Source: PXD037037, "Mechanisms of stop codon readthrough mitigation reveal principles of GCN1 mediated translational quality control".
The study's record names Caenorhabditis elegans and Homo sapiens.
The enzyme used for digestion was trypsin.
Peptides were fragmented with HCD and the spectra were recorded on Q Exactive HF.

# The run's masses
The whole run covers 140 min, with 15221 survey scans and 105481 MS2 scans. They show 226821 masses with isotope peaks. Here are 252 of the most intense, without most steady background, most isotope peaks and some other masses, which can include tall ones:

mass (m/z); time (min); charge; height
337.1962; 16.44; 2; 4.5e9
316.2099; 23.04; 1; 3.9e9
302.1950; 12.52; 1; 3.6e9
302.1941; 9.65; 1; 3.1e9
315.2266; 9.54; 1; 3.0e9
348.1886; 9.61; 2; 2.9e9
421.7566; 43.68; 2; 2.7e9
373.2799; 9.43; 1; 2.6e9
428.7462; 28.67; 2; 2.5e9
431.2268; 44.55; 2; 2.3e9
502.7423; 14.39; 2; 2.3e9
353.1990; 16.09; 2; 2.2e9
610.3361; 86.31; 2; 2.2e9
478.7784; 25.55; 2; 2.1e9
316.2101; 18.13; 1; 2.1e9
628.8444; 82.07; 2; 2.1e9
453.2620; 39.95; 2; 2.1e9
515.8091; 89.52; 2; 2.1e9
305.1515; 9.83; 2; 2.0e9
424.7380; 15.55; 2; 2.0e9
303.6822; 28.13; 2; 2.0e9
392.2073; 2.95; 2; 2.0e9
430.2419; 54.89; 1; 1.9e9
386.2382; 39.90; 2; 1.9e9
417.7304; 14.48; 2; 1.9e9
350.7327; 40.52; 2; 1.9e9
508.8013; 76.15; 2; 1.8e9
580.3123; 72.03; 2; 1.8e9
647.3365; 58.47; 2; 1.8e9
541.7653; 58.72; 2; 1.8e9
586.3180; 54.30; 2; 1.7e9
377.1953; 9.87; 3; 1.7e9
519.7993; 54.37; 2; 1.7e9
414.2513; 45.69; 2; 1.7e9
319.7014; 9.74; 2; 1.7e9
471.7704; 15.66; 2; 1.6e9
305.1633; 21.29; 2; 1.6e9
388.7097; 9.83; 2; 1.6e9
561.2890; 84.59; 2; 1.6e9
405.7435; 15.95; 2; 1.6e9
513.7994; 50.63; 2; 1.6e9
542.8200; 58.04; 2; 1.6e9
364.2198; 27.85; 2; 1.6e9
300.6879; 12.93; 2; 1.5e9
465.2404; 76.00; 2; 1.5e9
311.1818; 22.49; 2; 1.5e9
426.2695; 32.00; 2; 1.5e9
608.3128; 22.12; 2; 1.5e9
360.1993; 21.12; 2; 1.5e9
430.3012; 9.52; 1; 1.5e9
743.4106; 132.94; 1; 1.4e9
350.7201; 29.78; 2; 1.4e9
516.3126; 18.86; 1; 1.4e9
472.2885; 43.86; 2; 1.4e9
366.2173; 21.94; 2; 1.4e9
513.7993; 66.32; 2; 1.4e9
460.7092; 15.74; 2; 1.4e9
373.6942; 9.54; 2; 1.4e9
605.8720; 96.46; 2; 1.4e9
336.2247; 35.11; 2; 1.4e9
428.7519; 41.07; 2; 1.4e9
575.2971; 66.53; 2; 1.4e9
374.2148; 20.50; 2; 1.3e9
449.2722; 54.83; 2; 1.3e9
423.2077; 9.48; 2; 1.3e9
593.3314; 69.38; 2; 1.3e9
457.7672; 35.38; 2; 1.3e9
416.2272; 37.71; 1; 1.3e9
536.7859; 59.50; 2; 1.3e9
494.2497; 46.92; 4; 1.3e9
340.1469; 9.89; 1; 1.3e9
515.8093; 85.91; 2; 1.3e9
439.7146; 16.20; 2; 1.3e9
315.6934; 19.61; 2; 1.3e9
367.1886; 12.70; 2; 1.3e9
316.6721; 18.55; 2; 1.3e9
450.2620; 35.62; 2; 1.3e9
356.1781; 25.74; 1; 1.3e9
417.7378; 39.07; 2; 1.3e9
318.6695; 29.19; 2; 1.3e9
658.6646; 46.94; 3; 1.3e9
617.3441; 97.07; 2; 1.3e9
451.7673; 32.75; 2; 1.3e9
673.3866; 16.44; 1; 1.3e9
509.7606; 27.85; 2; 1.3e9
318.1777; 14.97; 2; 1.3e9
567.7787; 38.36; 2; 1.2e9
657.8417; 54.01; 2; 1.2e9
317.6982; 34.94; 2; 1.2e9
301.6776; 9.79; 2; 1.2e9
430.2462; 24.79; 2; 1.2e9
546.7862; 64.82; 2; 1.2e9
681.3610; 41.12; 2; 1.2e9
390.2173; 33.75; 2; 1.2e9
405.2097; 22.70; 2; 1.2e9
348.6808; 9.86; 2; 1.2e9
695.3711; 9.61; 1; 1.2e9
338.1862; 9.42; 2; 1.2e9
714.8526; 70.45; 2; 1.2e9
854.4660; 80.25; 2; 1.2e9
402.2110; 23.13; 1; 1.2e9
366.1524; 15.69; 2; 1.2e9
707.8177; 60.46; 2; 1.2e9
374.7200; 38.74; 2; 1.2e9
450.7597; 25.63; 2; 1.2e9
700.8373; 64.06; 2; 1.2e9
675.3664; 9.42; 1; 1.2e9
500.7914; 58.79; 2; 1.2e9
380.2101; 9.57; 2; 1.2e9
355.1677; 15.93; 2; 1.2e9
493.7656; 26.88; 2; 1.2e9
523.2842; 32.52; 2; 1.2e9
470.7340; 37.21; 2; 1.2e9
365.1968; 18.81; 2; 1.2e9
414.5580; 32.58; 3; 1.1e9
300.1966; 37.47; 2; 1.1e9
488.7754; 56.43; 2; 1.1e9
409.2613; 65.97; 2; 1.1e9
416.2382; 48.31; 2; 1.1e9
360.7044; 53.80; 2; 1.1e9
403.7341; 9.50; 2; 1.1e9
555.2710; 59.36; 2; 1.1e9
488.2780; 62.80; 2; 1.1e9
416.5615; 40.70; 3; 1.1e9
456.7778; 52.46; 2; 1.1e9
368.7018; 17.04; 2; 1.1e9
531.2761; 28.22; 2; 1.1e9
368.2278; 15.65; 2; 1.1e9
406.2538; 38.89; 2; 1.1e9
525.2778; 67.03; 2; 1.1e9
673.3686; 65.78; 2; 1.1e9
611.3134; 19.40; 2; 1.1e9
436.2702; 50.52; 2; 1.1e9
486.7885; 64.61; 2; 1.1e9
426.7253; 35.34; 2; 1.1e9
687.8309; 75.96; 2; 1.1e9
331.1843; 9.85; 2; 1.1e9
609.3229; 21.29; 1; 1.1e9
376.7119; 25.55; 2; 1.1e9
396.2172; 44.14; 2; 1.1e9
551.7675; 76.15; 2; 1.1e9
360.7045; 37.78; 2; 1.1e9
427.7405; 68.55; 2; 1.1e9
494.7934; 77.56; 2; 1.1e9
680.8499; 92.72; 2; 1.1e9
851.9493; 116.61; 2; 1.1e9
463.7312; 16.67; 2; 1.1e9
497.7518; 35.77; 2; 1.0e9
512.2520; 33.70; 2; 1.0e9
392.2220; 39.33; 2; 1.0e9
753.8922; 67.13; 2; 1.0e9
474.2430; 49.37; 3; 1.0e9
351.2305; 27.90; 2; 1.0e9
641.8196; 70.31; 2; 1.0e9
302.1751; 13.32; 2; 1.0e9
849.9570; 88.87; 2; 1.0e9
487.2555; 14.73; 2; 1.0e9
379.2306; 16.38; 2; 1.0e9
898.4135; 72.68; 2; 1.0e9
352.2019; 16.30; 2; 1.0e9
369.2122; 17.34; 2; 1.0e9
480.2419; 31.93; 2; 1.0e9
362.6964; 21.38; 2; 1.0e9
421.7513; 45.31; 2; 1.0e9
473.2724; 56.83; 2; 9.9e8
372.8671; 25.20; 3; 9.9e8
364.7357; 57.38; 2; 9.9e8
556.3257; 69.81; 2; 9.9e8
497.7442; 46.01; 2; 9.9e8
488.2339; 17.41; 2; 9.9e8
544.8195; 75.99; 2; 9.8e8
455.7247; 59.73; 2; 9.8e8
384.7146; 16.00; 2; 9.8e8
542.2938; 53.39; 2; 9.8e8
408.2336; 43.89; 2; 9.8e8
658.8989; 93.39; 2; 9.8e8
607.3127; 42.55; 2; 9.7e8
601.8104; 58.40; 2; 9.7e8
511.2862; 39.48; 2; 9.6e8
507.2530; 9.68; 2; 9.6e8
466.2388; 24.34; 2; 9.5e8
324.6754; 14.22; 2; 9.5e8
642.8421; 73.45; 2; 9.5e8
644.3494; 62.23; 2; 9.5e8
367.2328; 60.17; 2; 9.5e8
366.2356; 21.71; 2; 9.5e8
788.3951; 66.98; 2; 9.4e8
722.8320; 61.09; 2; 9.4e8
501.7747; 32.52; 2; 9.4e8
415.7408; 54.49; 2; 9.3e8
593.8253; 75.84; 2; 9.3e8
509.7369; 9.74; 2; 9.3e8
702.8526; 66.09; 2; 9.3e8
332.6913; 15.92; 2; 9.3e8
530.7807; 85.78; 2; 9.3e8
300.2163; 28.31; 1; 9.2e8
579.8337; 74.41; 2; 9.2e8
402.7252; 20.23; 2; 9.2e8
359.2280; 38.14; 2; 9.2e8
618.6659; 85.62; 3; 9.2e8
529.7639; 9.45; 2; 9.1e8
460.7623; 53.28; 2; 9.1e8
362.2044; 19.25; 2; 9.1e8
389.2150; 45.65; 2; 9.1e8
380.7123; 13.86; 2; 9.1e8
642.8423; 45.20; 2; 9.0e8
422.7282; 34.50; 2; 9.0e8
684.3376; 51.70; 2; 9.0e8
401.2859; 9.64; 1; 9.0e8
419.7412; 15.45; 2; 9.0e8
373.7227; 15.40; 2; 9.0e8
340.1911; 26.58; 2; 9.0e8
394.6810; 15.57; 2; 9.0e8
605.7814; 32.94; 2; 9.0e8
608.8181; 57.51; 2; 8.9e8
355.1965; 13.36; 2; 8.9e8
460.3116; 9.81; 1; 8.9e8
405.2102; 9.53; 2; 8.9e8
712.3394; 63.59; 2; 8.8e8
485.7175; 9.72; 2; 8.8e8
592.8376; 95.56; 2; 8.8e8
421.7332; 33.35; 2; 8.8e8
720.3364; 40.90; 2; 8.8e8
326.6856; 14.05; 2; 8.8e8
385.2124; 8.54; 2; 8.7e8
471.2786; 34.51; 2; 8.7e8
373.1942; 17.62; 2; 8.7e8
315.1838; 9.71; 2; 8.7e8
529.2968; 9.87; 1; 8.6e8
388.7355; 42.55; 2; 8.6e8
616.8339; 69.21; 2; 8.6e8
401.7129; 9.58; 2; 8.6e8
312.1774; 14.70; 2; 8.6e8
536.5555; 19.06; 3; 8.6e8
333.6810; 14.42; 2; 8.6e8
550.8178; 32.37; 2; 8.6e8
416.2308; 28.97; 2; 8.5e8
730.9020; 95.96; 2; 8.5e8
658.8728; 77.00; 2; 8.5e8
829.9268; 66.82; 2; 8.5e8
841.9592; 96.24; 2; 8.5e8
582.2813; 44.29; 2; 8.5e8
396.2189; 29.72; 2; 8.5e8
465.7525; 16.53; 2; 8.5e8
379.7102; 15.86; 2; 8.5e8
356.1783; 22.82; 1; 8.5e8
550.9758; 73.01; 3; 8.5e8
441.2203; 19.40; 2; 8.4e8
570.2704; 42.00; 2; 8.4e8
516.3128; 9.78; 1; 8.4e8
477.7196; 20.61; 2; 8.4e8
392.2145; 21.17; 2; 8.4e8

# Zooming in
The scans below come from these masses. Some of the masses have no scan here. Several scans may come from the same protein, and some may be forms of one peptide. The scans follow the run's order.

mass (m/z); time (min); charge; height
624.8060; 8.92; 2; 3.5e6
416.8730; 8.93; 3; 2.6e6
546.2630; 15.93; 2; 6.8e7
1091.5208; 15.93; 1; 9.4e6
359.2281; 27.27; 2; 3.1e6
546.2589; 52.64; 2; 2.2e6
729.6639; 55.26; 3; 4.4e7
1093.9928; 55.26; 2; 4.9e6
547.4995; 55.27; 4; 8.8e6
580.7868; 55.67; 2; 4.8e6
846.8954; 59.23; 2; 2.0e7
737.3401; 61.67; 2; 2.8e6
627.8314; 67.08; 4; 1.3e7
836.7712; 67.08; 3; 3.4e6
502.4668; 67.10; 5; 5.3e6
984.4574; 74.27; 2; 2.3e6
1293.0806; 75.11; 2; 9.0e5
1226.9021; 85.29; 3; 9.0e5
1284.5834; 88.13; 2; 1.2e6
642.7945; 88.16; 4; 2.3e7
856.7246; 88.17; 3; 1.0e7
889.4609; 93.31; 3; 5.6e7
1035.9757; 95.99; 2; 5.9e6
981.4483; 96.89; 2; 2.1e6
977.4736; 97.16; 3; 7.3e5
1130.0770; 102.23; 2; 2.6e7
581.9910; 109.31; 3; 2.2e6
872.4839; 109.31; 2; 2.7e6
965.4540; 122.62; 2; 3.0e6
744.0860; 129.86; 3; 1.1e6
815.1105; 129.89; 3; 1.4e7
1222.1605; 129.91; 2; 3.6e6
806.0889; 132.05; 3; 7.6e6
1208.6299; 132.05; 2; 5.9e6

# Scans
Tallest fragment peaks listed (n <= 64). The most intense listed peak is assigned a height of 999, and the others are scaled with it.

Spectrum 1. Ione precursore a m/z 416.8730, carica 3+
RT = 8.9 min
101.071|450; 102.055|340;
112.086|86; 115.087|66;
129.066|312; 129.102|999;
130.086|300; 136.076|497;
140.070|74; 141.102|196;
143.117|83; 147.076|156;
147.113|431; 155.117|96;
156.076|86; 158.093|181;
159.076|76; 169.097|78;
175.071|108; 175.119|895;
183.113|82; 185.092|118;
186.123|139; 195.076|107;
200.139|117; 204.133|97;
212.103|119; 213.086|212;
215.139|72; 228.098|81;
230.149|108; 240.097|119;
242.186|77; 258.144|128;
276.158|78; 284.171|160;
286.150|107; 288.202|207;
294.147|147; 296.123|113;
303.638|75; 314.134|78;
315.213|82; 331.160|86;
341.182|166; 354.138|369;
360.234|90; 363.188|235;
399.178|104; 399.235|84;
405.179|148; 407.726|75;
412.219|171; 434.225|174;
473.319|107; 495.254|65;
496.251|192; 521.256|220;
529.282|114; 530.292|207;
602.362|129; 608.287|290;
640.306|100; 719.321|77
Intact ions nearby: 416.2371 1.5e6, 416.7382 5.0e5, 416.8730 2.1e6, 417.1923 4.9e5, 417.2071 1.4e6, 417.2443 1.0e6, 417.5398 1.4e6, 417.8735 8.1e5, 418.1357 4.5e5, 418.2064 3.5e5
Match: KAPDTQSSASEK (very strong, 99%)
From: rRNA-processing protein UTP23 homolog (UTP23, Q9BRU9, Homo sapiens)
What each peak is:
101.071: Imm-Q
102.055: Imm-E
129.102: y1-H2O
130.086: y1-NH3
147.113: y1
183.113: b2-NH3
200.139: b2
258.144: y2-H2O
276.158: y2
296.123: int. PDT-H2O
314.134: int. PDT
363.188: y3
412.219: b4
434.225: y4
495.254: b5-H2O
521.256: y5
608.287: y6
719.321: y7-NH3

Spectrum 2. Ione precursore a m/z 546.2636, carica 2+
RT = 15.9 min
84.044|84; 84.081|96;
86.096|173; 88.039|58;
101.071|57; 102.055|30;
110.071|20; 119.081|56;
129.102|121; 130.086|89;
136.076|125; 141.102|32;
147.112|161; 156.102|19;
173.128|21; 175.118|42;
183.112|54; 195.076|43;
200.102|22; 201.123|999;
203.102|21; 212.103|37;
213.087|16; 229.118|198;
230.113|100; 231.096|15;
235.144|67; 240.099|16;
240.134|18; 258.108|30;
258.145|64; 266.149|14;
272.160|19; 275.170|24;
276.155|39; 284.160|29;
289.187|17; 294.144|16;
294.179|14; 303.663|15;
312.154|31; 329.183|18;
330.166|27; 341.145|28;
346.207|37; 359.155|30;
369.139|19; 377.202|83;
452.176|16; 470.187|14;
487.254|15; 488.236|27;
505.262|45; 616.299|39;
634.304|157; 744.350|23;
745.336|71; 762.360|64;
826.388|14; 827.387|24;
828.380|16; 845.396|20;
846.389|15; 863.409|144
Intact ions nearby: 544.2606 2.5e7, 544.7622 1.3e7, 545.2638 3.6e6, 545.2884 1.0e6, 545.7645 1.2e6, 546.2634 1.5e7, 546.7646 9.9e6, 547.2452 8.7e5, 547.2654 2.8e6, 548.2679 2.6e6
Match: DLTQEQTEK (very strong, 99%)
From: FAS-associated factor 2 (FAF2, Q96CS3, Homo sapiens)
What each peak is:
84.044: Imm-E-H2O
84.081: Imm-K-NH3
86.096: Imm-L/I
88.039: a1
101.071: Imm-Q
102.055: Imm-E
129.102: y1-H2O
130.086: y1-NH3
147.112: y1
201.123: a2
203.102: int. TE-CO
212.103: int. TQ-H2O
213.087: int. TE-H2O
229.118: b2
230.113: int. TQ
231.096: int. TE
240.099: int. QE-H2O
258.108: int. QE
258.145: y2-H2O
276.155: y2
312.154: b3-H2O
330.166: b3
341.145: int. TQE-H2O
359.155: int. TQE
377.202: y3
487.254: y4-H2O
488.236: y4-NH3
505.262: y4
616.299: y5-H2O
634.304: y5
744.350: y6-H2O
745.336: y6-NH3
762.360: y6
845.396: y7-H2O
846.389: y7-NH3
863.409: y7

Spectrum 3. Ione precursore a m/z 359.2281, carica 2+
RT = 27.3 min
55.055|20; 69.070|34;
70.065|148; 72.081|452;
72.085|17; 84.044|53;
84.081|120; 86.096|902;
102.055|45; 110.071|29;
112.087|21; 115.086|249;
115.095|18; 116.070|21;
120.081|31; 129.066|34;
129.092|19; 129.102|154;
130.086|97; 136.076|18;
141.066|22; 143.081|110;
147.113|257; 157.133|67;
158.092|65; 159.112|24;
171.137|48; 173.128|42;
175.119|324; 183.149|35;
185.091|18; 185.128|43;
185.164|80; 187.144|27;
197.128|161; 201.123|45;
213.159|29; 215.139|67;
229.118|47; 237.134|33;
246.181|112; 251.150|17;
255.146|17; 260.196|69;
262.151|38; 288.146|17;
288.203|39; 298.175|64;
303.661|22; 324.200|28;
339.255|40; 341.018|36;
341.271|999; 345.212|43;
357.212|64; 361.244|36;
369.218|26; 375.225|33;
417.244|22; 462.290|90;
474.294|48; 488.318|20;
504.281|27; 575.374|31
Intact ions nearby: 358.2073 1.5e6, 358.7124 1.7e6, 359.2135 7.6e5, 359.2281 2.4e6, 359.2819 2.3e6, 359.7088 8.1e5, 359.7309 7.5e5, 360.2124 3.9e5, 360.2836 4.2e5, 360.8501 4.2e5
Match: AAITTLK (strong, 95%)
From: WD repeat-containing protein 3 (WDR3, Q9UNX4, Homo sapiens)
What each peak is:
84.081: Imm-K-NH3
86.096: Imm-L/I
115.086: a2
129.102: y1-H2O
130.086: y1-NH3
143.081: b2
147.113: y1
260.196: y2
357.212: b4
361.244: y3
462.290: y4
575.374: y5

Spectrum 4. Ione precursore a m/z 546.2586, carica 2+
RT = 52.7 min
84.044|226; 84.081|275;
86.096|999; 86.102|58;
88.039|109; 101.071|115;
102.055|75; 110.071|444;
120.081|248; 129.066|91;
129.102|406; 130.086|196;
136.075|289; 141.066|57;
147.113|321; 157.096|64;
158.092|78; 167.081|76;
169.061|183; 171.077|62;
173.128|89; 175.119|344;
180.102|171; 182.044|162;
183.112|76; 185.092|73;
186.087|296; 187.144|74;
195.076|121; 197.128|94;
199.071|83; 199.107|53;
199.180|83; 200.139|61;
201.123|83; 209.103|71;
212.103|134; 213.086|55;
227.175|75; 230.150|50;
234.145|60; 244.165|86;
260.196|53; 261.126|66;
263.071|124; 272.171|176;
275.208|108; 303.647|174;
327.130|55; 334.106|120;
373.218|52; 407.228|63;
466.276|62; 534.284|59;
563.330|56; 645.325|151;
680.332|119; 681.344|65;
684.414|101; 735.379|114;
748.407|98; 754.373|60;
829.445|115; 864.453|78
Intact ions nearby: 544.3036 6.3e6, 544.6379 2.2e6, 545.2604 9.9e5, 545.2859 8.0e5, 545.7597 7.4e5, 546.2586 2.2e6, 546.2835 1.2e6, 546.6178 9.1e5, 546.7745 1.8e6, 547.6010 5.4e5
Match: DM[+15.9949]AIFWHR (very strong, 98%)
From: Germinal-center associated nuclear protein (MCM3AP, O60318, Homo sapiens)
What each peak is:
86.096: Imm-L/I
88.039: a1
110.071: Imm-H
120.081: Imm-F
158.092: y1-NH3
175.119: y1
199.071: b2-CH4SO
263.071: b2
334.106: b3
645.325: y4
829.445: y6

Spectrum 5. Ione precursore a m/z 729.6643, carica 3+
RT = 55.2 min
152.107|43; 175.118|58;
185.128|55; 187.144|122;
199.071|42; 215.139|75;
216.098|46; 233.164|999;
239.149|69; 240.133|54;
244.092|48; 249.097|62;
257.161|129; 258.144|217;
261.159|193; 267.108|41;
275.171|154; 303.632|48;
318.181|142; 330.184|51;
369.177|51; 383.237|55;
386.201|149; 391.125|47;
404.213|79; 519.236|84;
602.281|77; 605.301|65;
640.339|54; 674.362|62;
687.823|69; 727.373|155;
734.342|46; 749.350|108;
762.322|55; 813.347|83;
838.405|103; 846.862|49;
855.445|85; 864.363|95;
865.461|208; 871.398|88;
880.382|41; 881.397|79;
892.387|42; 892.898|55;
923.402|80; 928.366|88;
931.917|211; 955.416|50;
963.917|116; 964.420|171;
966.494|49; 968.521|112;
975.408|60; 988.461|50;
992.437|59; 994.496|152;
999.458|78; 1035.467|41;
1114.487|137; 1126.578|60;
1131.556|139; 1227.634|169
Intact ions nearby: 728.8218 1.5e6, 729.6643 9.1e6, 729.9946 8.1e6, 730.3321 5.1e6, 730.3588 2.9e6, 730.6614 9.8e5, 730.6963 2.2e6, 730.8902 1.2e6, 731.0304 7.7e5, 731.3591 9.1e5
Match: FLGLYRDEHQDFM[+15.9949]DEQK (very strong, 99%)
From: Small ribosomal subunit protein mS33 (MRPS33, Q9Y291, Homo sapiens)
What each peak is:
216.098: int. QD-CO
233.164: a2
244.092: int. QD
249.097: int. EH-H2O
257.161: y2-H2O
258.144: y2-NH3
261.159: b2
267.108: int. EH
275.171: y2
318.181: b3
386.201: y3-H2O
404.213: y3
519.236: y4
602.281: y5-CH4SO
687.823: b11 2+
749.350: y6-CH4SO
813.347: y6
865.461: b7
892.387: b14 2+
928.366: y7
931.917: y15-CH4SO 2+
963.917: y15 2+
964.420: y15 2+ isotope
994.496: b8
1131.556: b9

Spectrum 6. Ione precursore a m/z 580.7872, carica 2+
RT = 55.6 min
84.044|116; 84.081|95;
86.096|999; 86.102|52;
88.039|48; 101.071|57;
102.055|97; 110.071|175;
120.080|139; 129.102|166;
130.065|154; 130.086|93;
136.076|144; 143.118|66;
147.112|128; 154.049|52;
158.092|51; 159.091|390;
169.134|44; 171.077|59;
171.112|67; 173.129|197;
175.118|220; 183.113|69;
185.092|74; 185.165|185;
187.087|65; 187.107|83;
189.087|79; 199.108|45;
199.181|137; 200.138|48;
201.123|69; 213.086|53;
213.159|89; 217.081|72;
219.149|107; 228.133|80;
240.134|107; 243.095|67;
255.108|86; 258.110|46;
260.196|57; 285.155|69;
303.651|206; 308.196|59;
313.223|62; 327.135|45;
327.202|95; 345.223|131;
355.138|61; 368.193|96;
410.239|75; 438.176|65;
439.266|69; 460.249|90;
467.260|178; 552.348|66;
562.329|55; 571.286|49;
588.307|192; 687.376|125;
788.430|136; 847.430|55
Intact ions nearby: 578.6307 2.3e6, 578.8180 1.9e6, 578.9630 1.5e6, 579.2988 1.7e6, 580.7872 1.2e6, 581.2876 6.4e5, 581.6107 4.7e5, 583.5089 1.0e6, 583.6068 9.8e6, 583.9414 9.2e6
Match: EGWTVQDVAR (very strong, 99%)
From: Paraneoplastic antigen Ma1 (PNMA1, Q8ND90, Homo sapiens)
What each peak is:
84.044: Imm-E-H2O
88.039: Imm-D
101.071: Imm-Q
102.055: a1
158.092: y1-NH3
159.091: Imm-W
175.118: y1
345.223: y3
355.138: b3-H2O
460.249: y4
571.286: y5-NH3
588.307: y5
687.376: y6
788.430: y7

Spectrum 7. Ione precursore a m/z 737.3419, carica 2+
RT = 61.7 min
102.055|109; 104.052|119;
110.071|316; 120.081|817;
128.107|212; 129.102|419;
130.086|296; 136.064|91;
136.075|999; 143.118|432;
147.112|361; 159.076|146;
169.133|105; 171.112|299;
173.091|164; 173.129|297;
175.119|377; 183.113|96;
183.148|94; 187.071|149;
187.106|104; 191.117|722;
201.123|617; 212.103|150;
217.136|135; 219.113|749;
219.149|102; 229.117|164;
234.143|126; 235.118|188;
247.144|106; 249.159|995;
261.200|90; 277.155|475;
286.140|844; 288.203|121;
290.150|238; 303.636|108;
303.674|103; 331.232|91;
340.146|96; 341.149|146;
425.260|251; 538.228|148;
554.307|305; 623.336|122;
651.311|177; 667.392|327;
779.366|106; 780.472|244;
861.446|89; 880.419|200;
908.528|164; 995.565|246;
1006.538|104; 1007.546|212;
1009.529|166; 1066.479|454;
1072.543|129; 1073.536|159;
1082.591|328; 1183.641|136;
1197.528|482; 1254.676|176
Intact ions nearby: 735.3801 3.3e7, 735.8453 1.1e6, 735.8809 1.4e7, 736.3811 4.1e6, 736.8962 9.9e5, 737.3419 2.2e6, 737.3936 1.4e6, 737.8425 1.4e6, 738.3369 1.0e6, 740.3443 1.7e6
Match: unidentified

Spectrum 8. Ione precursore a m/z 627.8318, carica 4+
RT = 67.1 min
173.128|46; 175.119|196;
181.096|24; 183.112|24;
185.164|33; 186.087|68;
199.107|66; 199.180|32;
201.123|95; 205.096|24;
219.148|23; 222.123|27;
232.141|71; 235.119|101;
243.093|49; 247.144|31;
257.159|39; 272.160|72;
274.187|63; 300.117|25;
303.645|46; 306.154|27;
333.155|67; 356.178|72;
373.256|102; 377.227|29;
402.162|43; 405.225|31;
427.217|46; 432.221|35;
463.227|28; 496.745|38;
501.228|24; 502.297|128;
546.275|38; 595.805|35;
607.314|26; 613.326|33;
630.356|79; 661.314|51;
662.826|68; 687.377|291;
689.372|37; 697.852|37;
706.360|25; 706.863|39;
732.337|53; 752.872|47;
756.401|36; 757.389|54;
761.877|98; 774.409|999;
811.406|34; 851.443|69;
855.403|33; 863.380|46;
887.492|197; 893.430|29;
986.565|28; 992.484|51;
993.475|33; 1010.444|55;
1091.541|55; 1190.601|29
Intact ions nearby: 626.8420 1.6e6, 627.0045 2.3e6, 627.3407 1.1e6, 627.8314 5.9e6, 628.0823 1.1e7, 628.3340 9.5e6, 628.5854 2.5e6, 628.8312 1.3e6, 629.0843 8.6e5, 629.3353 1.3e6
Match: PTPHLDGHHVVFGQVISGQEVVR (very strong, 99%)
From: Peptidyl-prolyl cis-trans isomerase G (PPIG, Q13427, Homo sapiens)
What each peak is:
173.128: int. IS-CO
175.119: y1
181.096: b2-H2O
183.112: int. IS-H2O
186.087: int. GQ
199.107: b2
201.123: int. IS
205.096: int. FG
219.148: int. VF-CO
235.119: int. PH
247.144: int. VF
257.159: y2-NH3
274.187: y2
333.155: int. FGQ
373.256: y3
402.162: int. SGQE
432.221: int. VFGQ
463.227: int. PHLD
496.745: b9 2+
502.297: y4
546.275: b10 2+
595.805: b11 2+
613.326: y5-NH3
630.356: y5
687.377: y6
697.852: b13 2+
752.872: b14-H2O 2+
756.401: y7-H2O
757.389: y7-NH3
761.877: b14 2+
774.409: y7
811.406: b15 2+
855.403: b8
887.492: y8
986.565: y9
1091.541: b10
1190.601: b11

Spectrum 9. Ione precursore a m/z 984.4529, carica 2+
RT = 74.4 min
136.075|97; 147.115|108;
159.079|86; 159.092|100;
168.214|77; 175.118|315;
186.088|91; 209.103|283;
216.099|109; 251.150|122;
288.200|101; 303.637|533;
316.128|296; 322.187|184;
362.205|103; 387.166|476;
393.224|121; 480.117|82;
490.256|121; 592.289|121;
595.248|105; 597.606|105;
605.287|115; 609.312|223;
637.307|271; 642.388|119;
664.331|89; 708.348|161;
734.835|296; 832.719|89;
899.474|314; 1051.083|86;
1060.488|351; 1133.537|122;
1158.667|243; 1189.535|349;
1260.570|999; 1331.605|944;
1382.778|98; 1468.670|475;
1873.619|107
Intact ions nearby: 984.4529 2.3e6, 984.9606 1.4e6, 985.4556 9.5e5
Match: none found

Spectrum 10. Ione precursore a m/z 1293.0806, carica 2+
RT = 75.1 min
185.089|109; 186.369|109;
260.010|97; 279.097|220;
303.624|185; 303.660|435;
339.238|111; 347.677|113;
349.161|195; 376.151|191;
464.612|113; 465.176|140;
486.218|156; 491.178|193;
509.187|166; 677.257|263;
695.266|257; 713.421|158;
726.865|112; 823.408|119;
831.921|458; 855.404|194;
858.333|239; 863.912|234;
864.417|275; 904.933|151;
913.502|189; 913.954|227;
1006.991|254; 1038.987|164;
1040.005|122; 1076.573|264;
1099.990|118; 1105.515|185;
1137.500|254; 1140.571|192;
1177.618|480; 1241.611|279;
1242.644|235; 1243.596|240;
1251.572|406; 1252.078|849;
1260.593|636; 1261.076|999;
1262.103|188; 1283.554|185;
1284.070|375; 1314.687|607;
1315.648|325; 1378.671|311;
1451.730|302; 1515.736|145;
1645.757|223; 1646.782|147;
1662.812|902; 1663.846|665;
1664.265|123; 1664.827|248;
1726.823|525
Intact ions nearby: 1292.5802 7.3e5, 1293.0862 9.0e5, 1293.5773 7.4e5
Match: ETYDWYPNHHTYAELM[+15.9949]QTLR selected as M+1 (strong, 90%)
From: Small ribosomal subunit protein mS33 (MRPS33, Q9Y291, Homo sapiens)
What each peak is:
349.161: int. PNH
376.151: b3-H2O
465.176: int. YDW
486.218: int. PNHH
491.178: b4-H2O
509.187: b4
677.257: b5-H2O
695.266: b5
831.921: y14-CH4SO 2+
855.404: y14-NH3 2+
858.333: b6
863.912: y14 2+
864.417: y14 2+ isotope
913.502: y8-CH4SO
1076.573: y9-CH4SO
1140.571: y9
1177.618: y10-CH4SO
1241.611: y10
1283.554: parent-H2O 2+
1284.070: parent-NH3 2+
1378.671: y11
1451.730: y12-CH4SO
1515.736: y12
1726.823: y14

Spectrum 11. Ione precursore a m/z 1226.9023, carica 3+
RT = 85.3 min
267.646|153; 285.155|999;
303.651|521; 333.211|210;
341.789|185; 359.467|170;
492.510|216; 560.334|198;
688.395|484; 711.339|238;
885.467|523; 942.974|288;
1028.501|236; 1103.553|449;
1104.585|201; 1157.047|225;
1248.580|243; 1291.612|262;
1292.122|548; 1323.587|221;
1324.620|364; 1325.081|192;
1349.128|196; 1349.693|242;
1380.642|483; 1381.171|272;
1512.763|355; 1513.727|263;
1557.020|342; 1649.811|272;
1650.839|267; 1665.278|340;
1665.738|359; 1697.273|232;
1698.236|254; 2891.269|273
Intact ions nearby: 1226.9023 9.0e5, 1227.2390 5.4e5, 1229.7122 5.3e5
Match: NAVSGSEC[+57.0215]LLSM[+15.9949]VEEGN[+0.9840]PHHYFVATQDQNLSVK selected as M+1 (strong, 85%) or NAVSGSEC[+57.0215]LLSM[+15.9949]VEEGNPHHYFVATQDQNLSVK selected as M+2 (very weak, 5%)
Deamidation and a 13C precursor both add about 1 Da.
From: rRNA-processing protein UTP23 homolog (UTP23, Q9BRU9, Homo sapiens)
What each peak is (top candidate):
285.155: b3
333.211: y3
560.334: y5
688.395: y6
1028.501: y18 2+
1103.553: y10
1323.587: b24 2+
1349.693: y12
1380.642: y24 2+
1512.763: y13
1649.811: y14
1697.273: y30 2+

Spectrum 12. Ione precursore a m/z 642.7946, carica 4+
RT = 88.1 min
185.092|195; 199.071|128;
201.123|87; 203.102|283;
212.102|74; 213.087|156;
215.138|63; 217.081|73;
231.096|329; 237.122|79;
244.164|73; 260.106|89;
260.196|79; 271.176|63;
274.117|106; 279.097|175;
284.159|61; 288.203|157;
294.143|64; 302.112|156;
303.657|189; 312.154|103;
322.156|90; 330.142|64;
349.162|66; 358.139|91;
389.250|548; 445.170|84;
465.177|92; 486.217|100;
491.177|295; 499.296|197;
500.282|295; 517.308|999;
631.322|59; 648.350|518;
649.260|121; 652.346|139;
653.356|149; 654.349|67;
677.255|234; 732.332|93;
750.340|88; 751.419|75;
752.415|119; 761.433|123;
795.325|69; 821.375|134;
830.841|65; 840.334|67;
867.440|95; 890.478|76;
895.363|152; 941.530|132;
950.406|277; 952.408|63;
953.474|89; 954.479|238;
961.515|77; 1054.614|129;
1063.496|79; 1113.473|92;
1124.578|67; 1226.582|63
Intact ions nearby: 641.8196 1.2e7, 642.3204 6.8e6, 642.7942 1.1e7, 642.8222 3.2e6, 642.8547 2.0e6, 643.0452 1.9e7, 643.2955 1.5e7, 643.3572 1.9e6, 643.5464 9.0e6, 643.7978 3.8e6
Match: ETYDWYPNHHTYAELMQTLR (strong, 90%)
From: Small ribosomal subunit protein mS33 (MRPS33, Q9Y291, Homo sapiens)
What each peak is:
203.102: a2
212.102: int. PN
213.087: b2-H2O
215.138: int. TL
231.096: b2
260.106: int. MQ
271.176: y2-NH3
274.117: int. DW-CO
279.097: int. YD
288.203: y2
302.112: int. DW
349.162: int. PNH
389.250: y3
465.177: int. YDW
486.217: int. PNHH
491.177: b4-H2O
499.296: y4-H2O
500.282: y4-NH3
517.308: y4
631.322: y5-NH3
648.350: y5
677.255: b5-H2O
761.433: y6
795.325: b12-H2O 2+
830.841: b13-H2O 2+
890.478: y7
895.363: b14-H2O 2+
961.515: y8
1124.578: y9

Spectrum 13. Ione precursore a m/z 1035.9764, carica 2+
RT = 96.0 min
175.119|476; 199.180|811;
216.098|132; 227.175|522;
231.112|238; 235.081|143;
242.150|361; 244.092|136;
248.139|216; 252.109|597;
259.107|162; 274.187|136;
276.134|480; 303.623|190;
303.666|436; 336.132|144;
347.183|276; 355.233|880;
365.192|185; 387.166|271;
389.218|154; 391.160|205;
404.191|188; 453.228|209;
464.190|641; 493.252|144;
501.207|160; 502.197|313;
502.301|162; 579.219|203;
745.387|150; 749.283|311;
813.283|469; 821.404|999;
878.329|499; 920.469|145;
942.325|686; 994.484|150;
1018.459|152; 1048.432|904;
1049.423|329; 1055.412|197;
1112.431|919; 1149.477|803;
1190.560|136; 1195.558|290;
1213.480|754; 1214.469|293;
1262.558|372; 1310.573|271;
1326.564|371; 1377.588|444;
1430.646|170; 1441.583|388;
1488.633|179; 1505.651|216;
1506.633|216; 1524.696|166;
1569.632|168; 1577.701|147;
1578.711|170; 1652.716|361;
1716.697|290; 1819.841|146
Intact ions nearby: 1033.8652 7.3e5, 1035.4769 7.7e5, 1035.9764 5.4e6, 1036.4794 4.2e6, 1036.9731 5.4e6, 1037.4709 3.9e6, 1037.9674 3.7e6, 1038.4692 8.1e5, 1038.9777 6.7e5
Match: LLQFQDLTGIESM[+15.9949]DQ[+0.9840]C[+57.0215]R (very strong, 99%)
From: FAS-associated factor 2 (FAF2, Q96CS3, Homo sapiens)
What each peak is:
175.119: y1
199.180: a2
227.175: b2
355.233: b3
389.218: int. LQF
391.160: int. FQD
404.191: int. QFQ
464.190: y3
502.301: b4
579.219: y4
745.387: b6
749.283: y6-CH4SO
813.283: y6
878.329: y7-CH4SO
942.325: y7
1048.432: y9-CH4SO
1055.412: y8
1112.431: y9
1149.477: y10-CH4SO
1213.480: y10
1262.558: y11-CH4SO
1326.564: y11
1377.588: y12-CH4SO
1441.583: y12
1505.651: y13-CH4SO
1569.632: y13
1652.716: y14-CH4SO

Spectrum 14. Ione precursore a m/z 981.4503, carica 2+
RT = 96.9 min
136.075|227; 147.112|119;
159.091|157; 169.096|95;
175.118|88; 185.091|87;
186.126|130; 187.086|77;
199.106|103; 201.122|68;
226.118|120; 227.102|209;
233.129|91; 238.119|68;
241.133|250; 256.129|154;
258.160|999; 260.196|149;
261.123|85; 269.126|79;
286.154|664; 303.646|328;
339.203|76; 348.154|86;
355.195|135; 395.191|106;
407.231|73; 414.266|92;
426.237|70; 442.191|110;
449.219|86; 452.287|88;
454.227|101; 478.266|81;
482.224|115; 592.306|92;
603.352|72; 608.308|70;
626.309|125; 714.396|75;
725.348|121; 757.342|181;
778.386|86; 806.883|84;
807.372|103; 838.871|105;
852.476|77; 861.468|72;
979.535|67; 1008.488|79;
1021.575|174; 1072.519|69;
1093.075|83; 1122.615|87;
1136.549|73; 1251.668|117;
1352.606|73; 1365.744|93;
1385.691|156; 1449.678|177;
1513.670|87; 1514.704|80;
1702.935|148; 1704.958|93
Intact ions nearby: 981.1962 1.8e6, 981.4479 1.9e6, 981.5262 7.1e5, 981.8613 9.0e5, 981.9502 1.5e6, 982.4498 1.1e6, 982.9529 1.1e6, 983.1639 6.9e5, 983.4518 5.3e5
Match: WVYPSEQM[+15.9949]FWNAM[+15.9949]LK (very strong, 99%)
From: Holocytochrome c-type synthase (HCCS, P53701, Homo sapiens)
What each peak is:
136.075: Imm-Y
147.112: y1
159.091: Imm-W
258.160: a2
260.196: y2
286.154: b2
348.154: int. YPS
407.231: y3
414.266: y4-CH4SO
442.191: int. PSEQ
449.219: b3
478.266: y4
592.306: y5
757.342: y12 2+
778.386: y6
838.871: y13 2+
1008.488: y8-CH4SO
1136.549: y9-CH4SO
1449.678: y12-CH4SO
1513.670: y12
Looks chimeric with: AAESLTAIPEPASPQLLETPIHASQIQK, 3+, precursor 980.86. Ions: y9 1021.575, y10 1122.615, y11 1251.668, y15 1702.935

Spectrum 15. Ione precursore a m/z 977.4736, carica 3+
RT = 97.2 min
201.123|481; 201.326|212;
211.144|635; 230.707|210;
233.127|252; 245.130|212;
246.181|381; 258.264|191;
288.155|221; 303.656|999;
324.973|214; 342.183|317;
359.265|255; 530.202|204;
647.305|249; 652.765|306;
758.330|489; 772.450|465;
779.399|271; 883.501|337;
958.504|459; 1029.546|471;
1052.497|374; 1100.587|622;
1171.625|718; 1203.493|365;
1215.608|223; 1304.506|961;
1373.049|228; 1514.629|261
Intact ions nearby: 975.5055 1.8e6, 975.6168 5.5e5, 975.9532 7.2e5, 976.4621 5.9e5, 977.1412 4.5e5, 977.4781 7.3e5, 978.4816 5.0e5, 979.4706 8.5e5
Match: DVDERNEC[+57.0215]GQTPLMIAAEQGNLEIVK selected as M+1 (strong, 90%)
From: Kinase D-interacting substrate of 220 kDa (KIDINS220, Q9ULH0, Homo sapiens)
What each peak is:
211.144: int. PL
245.130: int. LM
246.181: y2
342.183: int. PLM
359.265: y3
652.765: b11 2+
772.450: y7
883.501: y8-NH3
1029.546: y9
1100.587: y10
1171.625: y11
1203.493: b10
1304.506: b11
1514.629: b13

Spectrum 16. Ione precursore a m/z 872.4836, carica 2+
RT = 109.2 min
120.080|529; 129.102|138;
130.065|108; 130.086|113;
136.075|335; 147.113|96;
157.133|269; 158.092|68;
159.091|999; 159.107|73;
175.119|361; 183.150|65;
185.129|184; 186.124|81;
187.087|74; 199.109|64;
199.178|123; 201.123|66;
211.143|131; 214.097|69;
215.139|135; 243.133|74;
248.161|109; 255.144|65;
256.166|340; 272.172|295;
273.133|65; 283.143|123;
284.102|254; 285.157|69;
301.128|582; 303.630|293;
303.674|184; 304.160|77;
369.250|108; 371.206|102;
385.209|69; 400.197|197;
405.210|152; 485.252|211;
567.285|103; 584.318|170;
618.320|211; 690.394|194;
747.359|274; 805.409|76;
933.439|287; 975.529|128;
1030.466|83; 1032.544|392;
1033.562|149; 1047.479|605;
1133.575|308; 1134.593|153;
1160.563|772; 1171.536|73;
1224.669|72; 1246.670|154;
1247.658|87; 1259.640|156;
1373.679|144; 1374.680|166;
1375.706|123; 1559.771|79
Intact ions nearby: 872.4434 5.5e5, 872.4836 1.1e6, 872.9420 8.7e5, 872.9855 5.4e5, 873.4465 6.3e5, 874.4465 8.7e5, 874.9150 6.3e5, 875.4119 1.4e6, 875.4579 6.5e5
Match: AALLELTGAVDYAAIPR (very strong, 99%)
From: Paraneoplastic antigen Ma1 (PNMA1, Q8ND90, Homo sapiens)
What each peak is:
136.075: Imm-Y
158.092: y1-NH3
175.119: y1
255.144: y2-NH3
256.166: b3
272.172: y2
369.250: b4
690.394: y6
805.409: y7
975.529: y9
1032.544: y10
1133.575: y11
1246.670: y12
1375.706: y13
Looks chimeric with: AIWNVINWENVTER, 2+, precursor 872.44. Ions: b2 185.129, y2 304.160, b3 371.206, y3 405.210, b4 485.252, b5 584.318, y5 618.320, y6 747.359, y7 933.439, y8 1047.479, y9 1160.563, y10 1259.640, y11 1373.679

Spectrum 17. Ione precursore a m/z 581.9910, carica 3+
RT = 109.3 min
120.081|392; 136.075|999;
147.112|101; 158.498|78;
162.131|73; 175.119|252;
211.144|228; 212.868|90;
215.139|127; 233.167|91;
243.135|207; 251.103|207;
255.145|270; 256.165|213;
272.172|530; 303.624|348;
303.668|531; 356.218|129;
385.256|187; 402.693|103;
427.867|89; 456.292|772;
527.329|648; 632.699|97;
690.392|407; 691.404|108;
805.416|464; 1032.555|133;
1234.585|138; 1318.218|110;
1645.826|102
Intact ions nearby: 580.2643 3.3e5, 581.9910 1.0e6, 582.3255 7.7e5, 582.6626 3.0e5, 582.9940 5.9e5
The same neutral mass as scan 16, in a different charge state and at about the same time. Recurring here: that scan's b3, y1, y2, y6, y7 and y10.
Match: AALLELTGAVDYAAIPR (very strong, 99%)
From: Paraneoplastic antigen Ma1 (PNMA1, Q8ND90, Homo sapiens)
What each peak is:
136.075: Imm-Y
175.119: y1
211.144: int. IP
215.139: int. LT
243.135: int. LE
255.145: y2-NH3
256.165: b3
272.172: y2
356.218: int. LLE
385.256: y3
456.292: y4
527.329: y5
690.392: y6
805.416: y7
1032.555: y10

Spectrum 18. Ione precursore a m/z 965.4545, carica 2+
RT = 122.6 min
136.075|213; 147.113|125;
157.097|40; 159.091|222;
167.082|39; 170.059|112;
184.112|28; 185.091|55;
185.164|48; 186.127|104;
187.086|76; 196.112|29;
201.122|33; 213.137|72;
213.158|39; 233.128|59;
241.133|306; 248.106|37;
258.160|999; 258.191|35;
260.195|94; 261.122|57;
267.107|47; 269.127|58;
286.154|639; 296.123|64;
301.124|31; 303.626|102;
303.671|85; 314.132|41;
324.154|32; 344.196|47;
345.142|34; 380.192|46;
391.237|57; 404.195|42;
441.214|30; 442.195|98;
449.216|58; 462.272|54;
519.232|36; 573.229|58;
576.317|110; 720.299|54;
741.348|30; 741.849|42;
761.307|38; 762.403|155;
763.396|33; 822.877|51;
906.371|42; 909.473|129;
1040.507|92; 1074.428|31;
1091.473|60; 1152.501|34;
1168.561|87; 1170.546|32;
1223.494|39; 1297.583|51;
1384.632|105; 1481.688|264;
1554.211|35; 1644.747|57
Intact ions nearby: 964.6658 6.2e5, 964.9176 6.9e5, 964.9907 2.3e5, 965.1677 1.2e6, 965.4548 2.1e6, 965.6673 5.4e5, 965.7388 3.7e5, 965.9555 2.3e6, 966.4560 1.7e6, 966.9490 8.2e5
Against scan 14, the neutral mass is about 31.99 Da lighter. The peaks in common include that scan's b2, b3, y1 and y2. Shifted by that mass, divided by the ion's charge: that scan's y12 to 1481.688, y12 2+ to 741.348, y13 2+ to 822.877.
Match: WVYPSEQMFWNAMLK (very strong, 99%)
From: Holocytochrome c-type synthase (HCCS, P53701, Homo sapiens)
What each peak is:
136.075: Imm-Y
147.113: y1
157.097: int. PS-CO
159.091: Imm-W
167.082: int. PS-H2O
185.091: int. PS
233.128: int. YP-CO
258.160: a2
260.195: y2
261.122: int. YP
286.154: b2
296.123: int. PSE-H2O
314.132: int. PSE
345.142: int. SEQ
391.237: y3
442.195: int. PSEQ
449.216: b3
462.272: y4
519.232: int. FWNA
573.229: int. PSEQM
576.317: y5
720.299: int. PSEQMF
741.348: y12 2+
741.849: y12 2+ isotope
762.403: y6
822.877: y13 2+
909.473: y7
1040.507: y8
1168.561: y9
1297.583: y10
1384.632: y11
1481.688: y12
1644.747: y13

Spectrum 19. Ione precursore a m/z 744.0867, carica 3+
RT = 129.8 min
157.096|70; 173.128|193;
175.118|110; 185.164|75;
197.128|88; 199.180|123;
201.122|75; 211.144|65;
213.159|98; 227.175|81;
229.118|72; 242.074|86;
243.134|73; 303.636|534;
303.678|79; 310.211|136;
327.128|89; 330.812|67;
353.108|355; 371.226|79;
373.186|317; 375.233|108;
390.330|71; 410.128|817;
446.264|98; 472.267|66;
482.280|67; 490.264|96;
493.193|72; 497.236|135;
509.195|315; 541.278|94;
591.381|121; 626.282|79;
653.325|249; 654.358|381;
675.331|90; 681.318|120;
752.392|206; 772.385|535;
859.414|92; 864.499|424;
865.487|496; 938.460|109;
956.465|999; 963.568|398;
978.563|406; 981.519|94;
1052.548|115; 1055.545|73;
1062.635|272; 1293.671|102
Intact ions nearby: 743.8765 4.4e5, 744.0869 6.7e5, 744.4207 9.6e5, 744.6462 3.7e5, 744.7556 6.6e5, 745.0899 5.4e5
Match: PFQPALPLVVLVPSPGGDAVEK (very strong, 99%)
From: Germinal-center associated nuclear protein (MCM3AP, O60318, Homo sapiens)
What each peak is:
310.211: int. PLV
327.128: int. PGGD
373.186: b3
446.264: y4
497.236: int. PGGDAV
541.278: b5
654.358: b6
675.331: y7
772.385: y8
859.414: y9
864.499: b8
938.460: y10-H2O
956.465: y10
963.568: b9
1055.545: y11
1062.635: b10

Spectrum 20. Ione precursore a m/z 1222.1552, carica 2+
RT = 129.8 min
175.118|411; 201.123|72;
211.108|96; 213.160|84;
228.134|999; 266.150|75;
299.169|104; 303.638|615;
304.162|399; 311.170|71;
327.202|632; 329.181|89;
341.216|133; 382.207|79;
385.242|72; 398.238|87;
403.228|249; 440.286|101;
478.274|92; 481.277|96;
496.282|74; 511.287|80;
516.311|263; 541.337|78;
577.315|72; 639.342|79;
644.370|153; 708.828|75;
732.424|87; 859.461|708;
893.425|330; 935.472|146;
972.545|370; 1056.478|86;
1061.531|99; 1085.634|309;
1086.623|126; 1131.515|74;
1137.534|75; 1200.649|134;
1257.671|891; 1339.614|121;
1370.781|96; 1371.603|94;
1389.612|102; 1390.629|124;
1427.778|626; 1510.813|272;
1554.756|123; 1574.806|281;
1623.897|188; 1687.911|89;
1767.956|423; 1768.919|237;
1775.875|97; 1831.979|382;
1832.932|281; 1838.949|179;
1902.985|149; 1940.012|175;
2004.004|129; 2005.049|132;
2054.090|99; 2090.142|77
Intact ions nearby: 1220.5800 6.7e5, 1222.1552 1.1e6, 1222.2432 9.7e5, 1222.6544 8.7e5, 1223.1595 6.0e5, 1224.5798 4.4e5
Match: VQVLTAGSLM[+15.9949]GLGDIISQQLVER (strong, 90%)
From: Mitochondrial inner membrane protein Mpv17 (MPV17, P39210, Homo sapiens)
What each peak is:
175.118: y1
201.123: int. SL
211.108: b2-NH3
213.160: int. VL
228.134: b2
304.162: y2
311.170: int. ISQ-H2O
327.202: b3
329.181: int. ISQ
341.216: int. QVL
385.242: int. VLTA
403.228: y3
440.286: b4
516.311: y4
541.337: b5
644.370: y5
859.461: y7
972.545: y8
1085.634: y9
1200.649: y10
1257.671: y11
1370.781: y12
1427.778: y13
1510.813: y14-CH4SO
1574.806: y14
1623.897: y15-CH4SO
1687.911: y15
1767.956: y17-CH4SO
1831.979: y17
1902.985: y18
2004.004: y19

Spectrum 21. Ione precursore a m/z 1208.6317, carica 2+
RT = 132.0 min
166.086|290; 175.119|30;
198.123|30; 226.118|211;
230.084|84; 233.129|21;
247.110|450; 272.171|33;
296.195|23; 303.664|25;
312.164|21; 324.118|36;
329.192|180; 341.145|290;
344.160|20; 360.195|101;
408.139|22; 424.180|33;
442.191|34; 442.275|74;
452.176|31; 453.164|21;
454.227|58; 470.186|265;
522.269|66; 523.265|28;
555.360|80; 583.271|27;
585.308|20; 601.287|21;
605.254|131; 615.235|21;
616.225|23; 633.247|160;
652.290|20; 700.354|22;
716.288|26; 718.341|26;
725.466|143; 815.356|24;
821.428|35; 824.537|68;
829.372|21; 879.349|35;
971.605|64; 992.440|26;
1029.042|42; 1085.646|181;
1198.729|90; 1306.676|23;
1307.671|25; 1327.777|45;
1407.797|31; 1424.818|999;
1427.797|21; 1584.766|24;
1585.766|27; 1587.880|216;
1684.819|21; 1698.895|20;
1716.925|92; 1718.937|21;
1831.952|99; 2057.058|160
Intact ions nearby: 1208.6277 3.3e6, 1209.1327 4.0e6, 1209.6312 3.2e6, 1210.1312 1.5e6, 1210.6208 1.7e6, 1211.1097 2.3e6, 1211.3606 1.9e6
Match: VM[+15.9949]IPQDEYPEINFVGLLIGPR (very strong, 99%)
From: Splicing factor 1 (SF1, Q15637, Homo sapiens)
What each peak is:
175.119: y1
198.123: int. PQ-CO
226.118: int. PQ
247.110: b2
272.171: y2
296.195: b3-CH4SO
312.164: y3-NH3
329.192: y3
341.145: int. PQD
360.195: b3
408.139: int. DEY
442.275: y4
454.227: int. IPQD
470.186: int. PQDE
555.360: y5
585.308: b5
633.247: int. PQDEY
725.466: y7
824.537: y8
829.372: b7
971.605: y9
992.440: b8
1029.042: y18 2+
1085.646: y10
1198.729: y11
1327.777: y12
1407.797: y13-NH3
1424.818: y13
1587.880: y14
1684.819: b15-CH4SO
1698.895: y15-H2O
1716.925: y15
1831.952: y16
2057.058: y18

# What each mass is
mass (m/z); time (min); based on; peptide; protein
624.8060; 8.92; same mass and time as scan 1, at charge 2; KAPDTQSSASEK; UTP23
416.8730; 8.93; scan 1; KAPDTQSSASEK; UTP23
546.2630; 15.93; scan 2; DLTQEQTEK; FAF2
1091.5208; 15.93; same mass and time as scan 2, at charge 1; DLTQEQTEK; FAF2
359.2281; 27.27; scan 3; AAITTLK; WDR3
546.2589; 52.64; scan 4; DM[+15.9949]AIFWHR; MCM3AP
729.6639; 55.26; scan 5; FLGLYRDEHQDFM[+15.9949]DEQK; MRPS33
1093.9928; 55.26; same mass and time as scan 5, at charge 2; FLGLYRDEHQDFM[+15.9949]DEQK; MRPS33
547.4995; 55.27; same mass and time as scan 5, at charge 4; FLGLYRDEHQDFM[+15.9949]DEQK; MRPS33
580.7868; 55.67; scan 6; EGWTVQDVAR; PNMA1
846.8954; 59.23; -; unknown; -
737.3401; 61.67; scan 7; unknown; -
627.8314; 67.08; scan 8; PTPHLDGHHVVFGQVISGQEVVR; PPIG
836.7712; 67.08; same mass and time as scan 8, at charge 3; PTPHLDGHHVVFGQVISGQEVVR; PPIG
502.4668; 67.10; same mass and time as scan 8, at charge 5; PTPHLDGHHVVFGQVISGQEVVR; PPIG
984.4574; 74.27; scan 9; unknown; -
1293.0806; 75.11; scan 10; ETYDWYPNHHTYAELM[+15.9949]QTLR selected as M+1; MRPS33
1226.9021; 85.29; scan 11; NAVSGSEC[+57.0215]LLSM[+15.9949]VEEGN[+0.9840]PHHYFVATQDQNLSVK selected as M+1; UTP23
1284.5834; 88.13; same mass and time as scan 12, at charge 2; ETYDWYPNHHTYAELMQTLR; MRPS33
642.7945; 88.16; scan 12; ETYDWYPNHHTYAELMQTLR; MRPS33
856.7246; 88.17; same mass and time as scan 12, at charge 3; ETYDWYPNHHTYAELMQTLR; MRPS33
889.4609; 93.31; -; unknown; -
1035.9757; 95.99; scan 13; LLQFQDLTGIESM[+15.9949]DQ[+0.9840]C[+57.0215]R; FAF2
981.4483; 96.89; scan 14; WVYPSEQM[+15.9949]FWNAM[+15.9949]LK; HCCS
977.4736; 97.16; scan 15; DVDERNEC[+57.0215]GQTPLMIAAEQGNLEIVK selected as M+1; KIDINS220
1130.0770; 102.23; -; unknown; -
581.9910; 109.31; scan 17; AALLELTGAVDYAAIPR; PNMA1
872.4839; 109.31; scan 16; AALLELTGAVDYAAIPR; PNMA1
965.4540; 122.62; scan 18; WVYPSEQMFWNAMLK; HCCS
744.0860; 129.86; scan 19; PFQPALPLVVLVPSPGGDAVEK; MCM3AP
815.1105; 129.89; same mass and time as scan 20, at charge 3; VQVLTAGSLM[+15.9949]GLGDIISQQLVER; MPV17
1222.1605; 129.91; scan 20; VQVLTAGSLM[+15.9949]GLGDIISQQLVER; MPV17
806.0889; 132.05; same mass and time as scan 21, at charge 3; VM[+15.9949]IPQDEYPEINFVGLLIGPR; SF1
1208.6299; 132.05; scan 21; VM[+15.9949]IPQDEYPEINFVGLLIGPR; SF1

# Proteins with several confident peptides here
- Scans 1 and 11: 2 peptides of rRNA-processing protein UTP23 homolog (UTP23, Q9BRU9, Homo sapiens). These scans cover residues 96-128 and 213-224 of its 249 residues.
- Scans 2 and 13: 2 peptides of FAS-associated factor 2 (FAF2, Q96CS3, Homo sapiens). These scans cover residues 8-33 of its 445 residues.
- Scans 4 and 19: 2 peptides of Germinal-center associated nuclear protein (MCM3AP, O60318, Homo sapiens). These scans cover residues 497-504 and 1491-1512 of its 1980 residues.
- Scans 5, 10 and 12: 2 peptides of Small ribosomal subunit protein mS33 (MRPS33, Q9Y291, Homo sapiens). These scans cover residues 47-83 of its 106 residues.
- Scans 6, 16 and 17: 2 peptides of Paraneoplastic antigen Ma1 (PNMA1, Q8ND90, Homo sapiens). These scans cover residues 63-79 and 112-121 of its 353 residues.